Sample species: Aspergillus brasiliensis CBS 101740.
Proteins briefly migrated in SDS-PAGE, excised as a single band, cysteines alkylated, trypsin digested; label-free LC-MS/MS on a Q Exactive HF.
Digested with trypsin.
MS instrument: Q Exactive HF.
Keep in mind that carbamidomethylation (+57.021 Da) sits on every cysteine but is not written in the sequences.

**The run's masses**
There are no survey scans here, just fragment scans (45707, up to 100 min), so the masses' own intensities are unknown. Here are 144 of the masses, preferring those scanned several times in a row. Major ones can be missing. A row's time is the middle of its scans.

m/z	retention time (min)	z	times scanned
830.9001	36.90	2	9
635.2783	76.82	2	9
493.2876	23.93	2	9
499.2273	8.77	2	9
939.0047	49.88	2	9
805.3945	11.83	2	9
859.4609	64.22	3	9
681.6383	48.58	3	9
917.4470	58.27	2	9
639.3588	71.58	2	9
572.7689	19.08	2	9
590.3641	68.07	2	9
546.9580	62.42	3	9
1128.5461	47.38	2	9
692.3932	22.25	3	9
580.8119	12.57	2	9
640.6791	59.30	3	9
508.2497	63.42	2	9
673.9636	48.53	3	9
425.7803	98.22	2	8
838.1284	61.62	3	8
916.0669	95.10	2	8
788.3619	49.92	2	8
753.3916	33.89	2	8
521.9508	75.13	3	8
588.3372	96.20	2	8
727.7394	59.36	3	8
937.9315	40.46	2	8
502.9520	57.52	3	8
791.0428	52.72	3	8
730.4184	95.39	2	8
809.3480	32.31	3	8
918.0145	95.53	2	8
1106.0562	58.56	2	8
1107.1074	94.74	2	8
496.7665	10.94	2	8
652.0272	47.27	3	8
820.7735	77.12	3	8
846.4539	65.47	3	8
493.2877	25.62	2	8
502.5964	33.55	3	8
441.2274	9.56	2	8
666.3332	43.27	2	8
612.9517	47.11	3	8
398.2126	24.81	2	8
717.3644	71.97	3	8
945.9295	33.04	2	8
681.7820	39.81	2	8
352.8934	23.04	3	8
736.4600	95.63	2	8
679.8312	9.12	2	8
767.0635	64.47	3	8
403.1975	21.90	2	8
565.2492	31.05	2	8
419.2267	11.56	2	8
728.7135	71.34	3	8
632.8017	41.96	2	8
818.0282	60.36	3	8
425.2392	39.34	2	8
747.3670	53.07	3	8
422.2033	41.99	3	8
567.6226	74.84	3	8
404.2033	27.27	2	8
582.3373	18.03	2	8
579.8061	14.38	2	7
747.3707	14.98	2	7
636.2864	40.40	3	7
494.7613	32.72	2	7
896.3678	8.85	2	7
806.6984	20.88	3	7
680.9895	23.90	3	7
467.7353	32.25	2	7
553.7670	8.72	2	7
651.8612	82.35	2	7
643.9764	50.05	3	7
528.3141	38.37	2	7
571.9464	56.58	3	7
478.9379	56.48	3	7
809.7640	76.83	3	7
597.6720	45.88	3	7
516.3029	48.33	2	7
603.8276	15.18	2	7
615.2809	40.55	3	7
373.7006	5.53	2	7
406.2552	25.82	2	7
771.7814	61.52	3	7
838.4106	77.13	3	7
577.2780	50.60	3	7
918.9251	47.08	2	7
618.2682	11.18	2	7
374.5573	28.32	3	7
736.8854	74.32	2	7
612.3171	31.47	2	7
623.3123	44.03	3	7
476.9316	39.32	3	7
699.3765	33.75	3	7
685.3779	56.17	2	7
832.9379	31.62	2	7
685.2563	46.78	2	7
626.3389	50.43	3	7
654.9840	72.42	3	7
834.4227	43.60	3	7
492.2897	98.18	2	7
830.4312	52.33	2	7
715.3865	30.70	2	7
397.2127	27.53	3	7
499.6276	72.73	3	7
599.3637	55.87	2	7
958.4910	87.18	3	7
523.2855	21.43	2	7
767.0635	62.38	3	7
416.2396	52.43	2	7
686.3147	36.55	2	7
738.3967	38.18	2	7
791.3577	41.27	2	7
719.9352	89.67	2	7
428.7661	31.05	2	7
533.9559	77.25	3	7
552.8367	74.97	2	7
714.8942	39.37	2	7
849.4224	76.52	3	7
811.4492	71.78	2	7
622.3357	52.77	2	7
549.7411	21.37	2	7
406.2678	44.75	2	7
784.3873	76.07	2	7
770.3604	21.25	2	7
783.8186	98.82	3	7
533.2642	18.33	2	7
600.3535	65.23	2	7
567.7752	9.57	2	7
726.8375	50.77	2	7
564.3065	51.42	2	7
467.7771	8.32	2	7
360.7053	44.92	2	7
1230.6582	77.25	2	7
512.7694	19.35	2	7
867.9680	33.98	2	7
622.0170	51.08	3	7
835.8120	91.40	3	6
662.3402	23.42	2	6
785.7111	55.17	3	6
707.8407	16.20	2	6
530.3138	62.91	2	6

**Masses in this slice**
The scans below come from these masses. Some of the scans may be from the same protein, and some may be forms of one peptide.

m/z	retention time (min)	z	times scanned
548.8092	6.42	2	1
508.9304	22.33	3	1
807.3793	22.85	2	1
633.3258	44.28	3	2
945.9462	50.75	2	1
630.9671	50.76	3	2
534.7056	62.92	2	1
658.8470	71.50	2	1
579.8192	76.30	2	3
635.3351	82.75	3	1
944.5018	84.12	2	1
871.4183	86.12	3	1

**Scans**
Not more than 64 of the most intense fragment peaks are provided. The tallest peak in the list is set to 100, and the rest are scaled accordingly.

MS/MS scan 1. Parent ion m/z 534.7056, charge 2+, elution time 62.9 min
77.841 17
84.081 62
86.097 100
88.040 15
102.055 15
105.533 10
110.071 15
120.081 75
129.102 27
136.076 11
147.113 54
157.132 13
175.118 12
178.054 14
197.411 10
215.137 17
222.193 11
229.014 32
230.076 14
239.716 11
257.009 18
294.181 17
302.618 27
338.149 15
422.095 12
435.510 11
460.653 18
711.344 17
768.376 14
Match: no reliable match

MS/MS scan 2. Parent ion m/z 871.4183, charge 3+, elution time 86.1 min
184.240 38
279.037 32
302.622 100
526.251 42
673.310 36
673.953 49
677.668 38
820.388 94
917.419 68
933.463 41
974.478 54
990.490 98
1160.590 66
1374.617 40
Match: ATQGPVFGSTDNFEGLGIFFDTYK selected as M+1
Confidence: 0.90
From: L-type lectin-like domain-containing protein (ASPBRDRAFT_405786, A0A1L9UXJ8)
Marked peaks: 990.490 is y(8); 820.388 is y(6); 1160.590 is y(10); 526.251 is y(4); 933.463 is y(7); 673.310 is y(5)

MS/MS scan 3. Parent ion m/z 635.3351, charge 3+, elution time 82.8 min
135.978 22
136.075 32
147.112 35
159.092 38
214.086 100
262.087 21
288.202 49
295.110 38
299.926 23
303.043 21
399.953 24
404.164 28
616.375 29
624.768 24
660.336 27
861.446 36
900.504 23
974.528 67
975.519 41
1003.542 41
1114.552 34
Match: M(ox)NAALAAIQGSGWAWLVK selected as M+1
Confidence: 0.80
From: Superoxide dismutase (ASPBRDRAFT_43960, A0A1L9UH95), if the peptide is right
Marked peaks: 1003.542 is y(9); 159.092 is Imm-W; 147.112 is y(1); 1114.552 is y(10)-NH3; 616.375 is y(5); 404.164 is b(4); 262.087 is b(2)

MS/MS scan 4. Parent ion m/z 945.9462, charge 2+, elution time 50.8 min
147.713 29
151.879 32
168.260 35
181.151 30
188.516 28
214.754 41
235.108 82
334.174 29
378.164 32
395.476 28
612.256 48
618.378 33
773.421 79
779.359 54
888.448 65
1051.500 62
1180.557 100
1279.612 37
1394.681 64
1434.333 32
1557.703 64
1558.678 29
Match: YAVYDVEYDLGGGEGKR
Confidence: 0.99
From: Cofilin (ASPBRDRAFT_24854, A0A1L9UZQ5)
Marked peaks: 1180.557 is y(11); 235.108 is b(2); 773.421 is y(8); 888.448 is y(9); 1557.703 is y(14); 1394.681 is y(13); 1051.500 is y(10); 779.359 is y(14)^2+; 612.256 is b(5); 1279.612 is y(12); 378.164 is int. VYD; 334.174 is b(3)

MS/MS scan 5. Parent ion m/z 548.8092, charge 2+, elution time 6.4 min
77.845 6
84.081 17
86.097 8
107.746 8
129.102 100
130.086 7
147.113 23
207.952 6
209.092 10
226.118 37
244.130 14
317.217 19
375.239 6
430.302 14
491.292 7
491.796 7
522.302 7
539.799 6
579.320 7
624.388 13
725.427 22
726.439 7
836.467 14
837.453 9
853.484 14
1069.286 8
Match: DKQTGHIGIK
Confidence: 0.99
From: Superoxide dismutase (ASPBRDRAFT_43960, A0A1L9UH95)
Marked peaks: 129.102 is y(1)-H2O; 226.118 is b(2)-H2O; 147.113 is y(1); 725.427 is y(7); 317.217 is y(3); 84.081 is Imm-K-NH3; 430.302 is y(4); 836.467 is y(8)-NH3; 853.484 is y(8); 244.130 is b(2); 624.388 is y(6); 86.097 is Imm-L/I; 130.086 is y(1)-NH3; 491.796 is y(9)^2+ isotope; 491.292 is y(9)^2+; 539.799 is parent-H2O^2+

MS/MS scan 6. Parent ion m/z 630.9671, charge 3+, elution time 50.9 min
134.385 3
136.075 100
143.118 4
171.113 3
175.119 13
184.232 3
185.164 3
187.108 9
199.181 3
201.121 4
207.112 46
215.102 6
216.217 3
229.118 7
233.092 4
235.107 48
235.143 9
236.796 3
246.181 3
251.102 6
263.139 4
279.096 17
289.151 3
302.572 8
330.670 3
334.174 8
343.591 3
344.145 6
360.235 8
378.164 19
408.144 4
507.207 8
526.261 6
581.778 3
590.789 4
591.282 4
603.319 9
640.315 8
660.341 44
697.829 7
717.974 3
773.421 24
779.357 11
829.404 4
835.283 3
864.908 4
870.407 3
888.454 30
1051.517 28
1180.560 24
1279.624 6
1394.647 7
The same neutral mass as scan 4, at another charge and at about the same time. Shared peaks include that scan's b(2), b(3), y(8), y(9), y(10), y(11), y(12) and y(14)^2+.
Match: YAVYDVEYDLGGGEGKR
Confidence: 0.99
From: Cofilin (ASPBRDRAFT_24854, A0A1L9UZQ5)
Marked peaks: 136.075 is Imm-Y; 235.107 is b(2); 207.112 is a(2); 660.341 is y(7); 888.454 is y(9); 1051.517 is y(10); 1180.560 is y(11); 773.421 is y(8); 378.164 is int. VYD; 279.096 is int. YD; 175.119 is y(1); 779.357 is y(14)^2+; 603.319 is y(6); 187.108 is int. DV-CO; 235.143 is int. VY-CO; 360.235 is y(3); 334.174 is b(3); 640.315 is y(12)^2+; 507.207 is int. YDVE; 229.118 is int. VE; 1394.647 is y(13); 697.829 is y(13)^2+; 344.145 is int. DVE; 526.261 is y(10)^2+; 251.102 is int. YD-CO; 215.102 is int. DV; 1279.624 is y(12); 201.121 is int. VE-CO; 143.118 is int. AV-CO; 590.789 is y(11)^2+; 263.139 is int. VY; 330.670 is y(7)^2+; 171.113 is int. AV; 581.778 is y(11)-H2O^2+

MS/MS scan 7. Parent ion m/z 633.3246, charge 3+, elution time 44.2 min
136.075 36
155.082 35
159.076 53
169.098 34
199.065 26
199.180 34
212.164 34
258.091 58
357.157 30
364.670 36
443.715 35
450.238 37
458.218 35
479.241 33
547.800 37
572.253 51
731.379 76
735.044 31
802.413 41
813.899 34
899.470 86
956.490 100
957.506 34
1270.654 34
Match: TGLPCVTNVGPAGSGHFVK
Confidence: 0.90
From: S-methyl-5'-thioadenosine phosphorylase (ASPBRDRAFT_167317, A0A1L9V204)
Marked peaks: 956.490 is y(10); 899.470 is y(9); 731.379 is y(7); 258.091 is int. PC; 159.076 is b(2); 802.413 is y(8); 450.238 is y(9)^2+; 155.082 is int. GP; 1270.654 is y(13); 169.098 is int. PA; 813.899 is y(16)^2+; 357.157 is int. PCV

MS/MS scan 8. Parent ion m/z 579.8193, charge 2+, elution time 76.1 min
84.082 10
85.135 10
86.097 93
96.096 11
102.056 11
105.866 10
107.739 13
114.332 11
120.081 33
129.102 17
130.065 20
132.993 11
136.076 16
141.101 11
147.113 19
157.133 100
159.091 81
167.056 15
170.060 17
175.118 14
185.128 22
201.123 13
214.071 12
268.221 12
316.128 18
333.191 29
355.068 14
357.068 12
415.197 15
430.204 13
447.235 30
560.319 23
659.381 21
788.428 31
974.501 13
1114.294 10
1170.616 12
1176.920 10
Match: AIWEVINWK
Confidence: 0.99
From: Superoxide dismutase (ASPBRDRAFT_43960, A0A1L9UH95)
Marked peaks: 157.133 is a(2); 86.097 is Imm-L/I; 159.091 is Imm-W; 788.428 is y(6); 447.235 is y(3); 333.191 is y(2); 560.319 is y(4); 185.128 is b(2); 659.381 is y(5); 147.113 is y(1); 316.128 is int. WE; 129.102 is y(1)-H2O; 415.197 is int. WEV; 974.501 is y(7); 430.204 is y(3)-NH3; 102.056 is Imm-E; 84.082 is Imm-K-NH3

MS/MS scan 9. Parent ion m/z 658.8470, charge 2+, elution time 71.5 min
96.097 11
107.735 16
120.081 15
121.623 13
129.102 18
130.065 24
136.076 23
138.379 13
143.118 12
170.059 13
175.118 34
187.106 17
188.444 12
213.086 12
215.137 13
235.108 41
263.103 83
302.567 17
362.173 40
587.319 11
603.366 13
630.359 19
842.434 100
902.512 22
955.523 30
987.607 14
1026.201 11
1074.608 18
Match: DFVIPDQVIDR
Confidence: 0.99
From: S-methyl-5'-thioadenosine phosphorylase (ASPBRDRAFT_167317, A0A1L9V204)
Marked peaks: 842.434 is y(7); 263.103 is b(2); 235.108 is a(2); 362.173 is b(3); 175.118 is y(1); 955.523 is y(8); 630.359 is y(5); 120.081 is Imm-F; 213.086 is int. PD

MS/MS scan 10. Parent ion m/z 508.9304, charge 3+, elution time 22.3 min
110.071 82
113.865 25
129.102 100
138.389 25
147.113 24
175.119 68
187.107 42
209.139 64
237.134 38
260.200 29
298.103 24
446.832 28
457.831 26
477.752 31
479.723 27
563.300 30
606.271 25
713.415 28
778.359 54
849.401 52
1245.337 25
Match: HVAGPTLATAHYMR
Confidence: 0.90
From: S-methyl-5'-thioadenosine phosphorylase (ASPBRDRAFT_167317, A0A1L9V204)
Marked peaks: 110.071 is Imm-H; 175.119 is y(1); 209.139 is a(2); 778.359 is y(6); 849.401 is y(7); 237.134 is b(2); 563.300 is b(6); 606.271 is y(4)

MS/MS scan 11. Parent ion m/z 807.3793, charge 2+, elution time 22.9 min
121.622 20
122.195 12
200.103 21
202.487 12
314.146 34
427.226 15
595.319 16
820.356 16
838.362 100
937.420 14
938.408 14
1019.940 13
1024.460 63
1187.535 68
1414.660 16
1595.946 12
Match: AQNLYSVGGGSSGSSSR
Confidence: 0.90
From: L-type lectin-like domain-containing protein (ASPBRDRAFT_405786, A0A1L9UXJ8)
Marked peaks: 838.362 is y(10); 1187.535 is y(13); 1024.460 is y(12); 314.146 is b(3); 200.103 is b(2); 820.356 is y(10)-H2O; 1414.660 is y(15); 427.226 is b(4); 937.420 is y(11)

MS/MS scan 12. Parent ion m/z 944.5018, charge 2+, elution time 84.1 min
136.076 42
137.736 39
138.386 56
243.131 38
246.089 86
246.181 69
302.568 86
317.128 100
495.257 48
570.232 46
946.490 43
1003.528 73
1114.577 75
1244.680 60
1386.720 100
Match: MNAALAAIQGSGWAWLVK selected as M+1
Confidence: 0.90
From: Superoxide dismutase (ASPBRDRAFT_43960, A0A1L9UH95)
Marked peaks: 317.128 is b(3); 246.089 is b(2); 1114.577 is y(10)-NH3; 1003.528 is y(9); 246.181 is y(2); 1244.680 is y(11)

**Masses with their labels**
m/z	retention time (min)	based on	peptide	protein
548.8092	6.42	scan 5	DKQTGHIGIK	Superoxide dismutase (A0A1L9UH95)
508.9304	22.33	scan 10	HVAGPTLATAHYMR	S-methyl-5'-thioadenosine phosphorylase (A0A1L9V204)
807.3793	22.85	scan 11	AQNLYSVGGGSSGSSSR	L-type lectin-like domain-containing protein (A0A1L9UXJ8)
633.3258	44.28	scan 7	TGLPCVTNVGPAGSGHFVK	S-methyl-5'-thioadenosine phosphorylase (A0A1L9V204)
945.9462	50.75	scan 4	YAVYDVEYDLGGGEGKR	Cofilin (A0A1L9UZQ5)
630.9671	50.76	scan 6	YAVYDVEYDLGGGEGKR	Cofilin (A0A1L9UZQ5)
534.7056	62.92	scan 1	unlabelled	-
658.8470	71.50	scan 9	DFVIPDQVIDR	S-methyl-5'-thioadenosine phosphorylase (A0A1L9V204)
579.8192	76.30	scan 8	AIWEVINWK	Superoxide dismutase (A0A1L9UH95)
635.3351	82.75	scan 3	M(ox)NAALAAIQGSGWAWLVK selected as M+1 (uncertain)	Superoxide dismutase (A0A1L9UH95), if the peptide is right
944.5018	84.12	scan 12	MNAALAAIQGSGWAWLVK selected as M+1	Superoxide dismutase (A0A1L9UH95)
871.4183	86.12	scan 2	ATQGPVFGSTDNFEGLGIFFDTYK selected as M+1	L-type lectin-like domain-containing protein (A0A1L9UXJ8)

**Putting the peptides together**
- Scans 2 and 11: 2 peptides of L-type lectin-like domain-containing protein (ASPBRDRAFT_405786, A0A1L9UXJ8). These scans cover residues 120-143 and 256-272 of its 324 residues.
- Scans 5, 8 and 12: 3 peptides of Superoxide dismutase (ASPBRDRAFT_43960, A0A1L9UH95). These scans cover residues 149-176 and 215-223 of its 231 residues. Scan 3 may belong here too.
- Scans 7, 9 and 10: 3 peptides of S-methyl-5'-thioadenosine phosphorylase (ASPBRDRAFT_167317, A0A1L9V204). These scans cover residues 179-197, 307-320 and 653-663 of its 850 residues.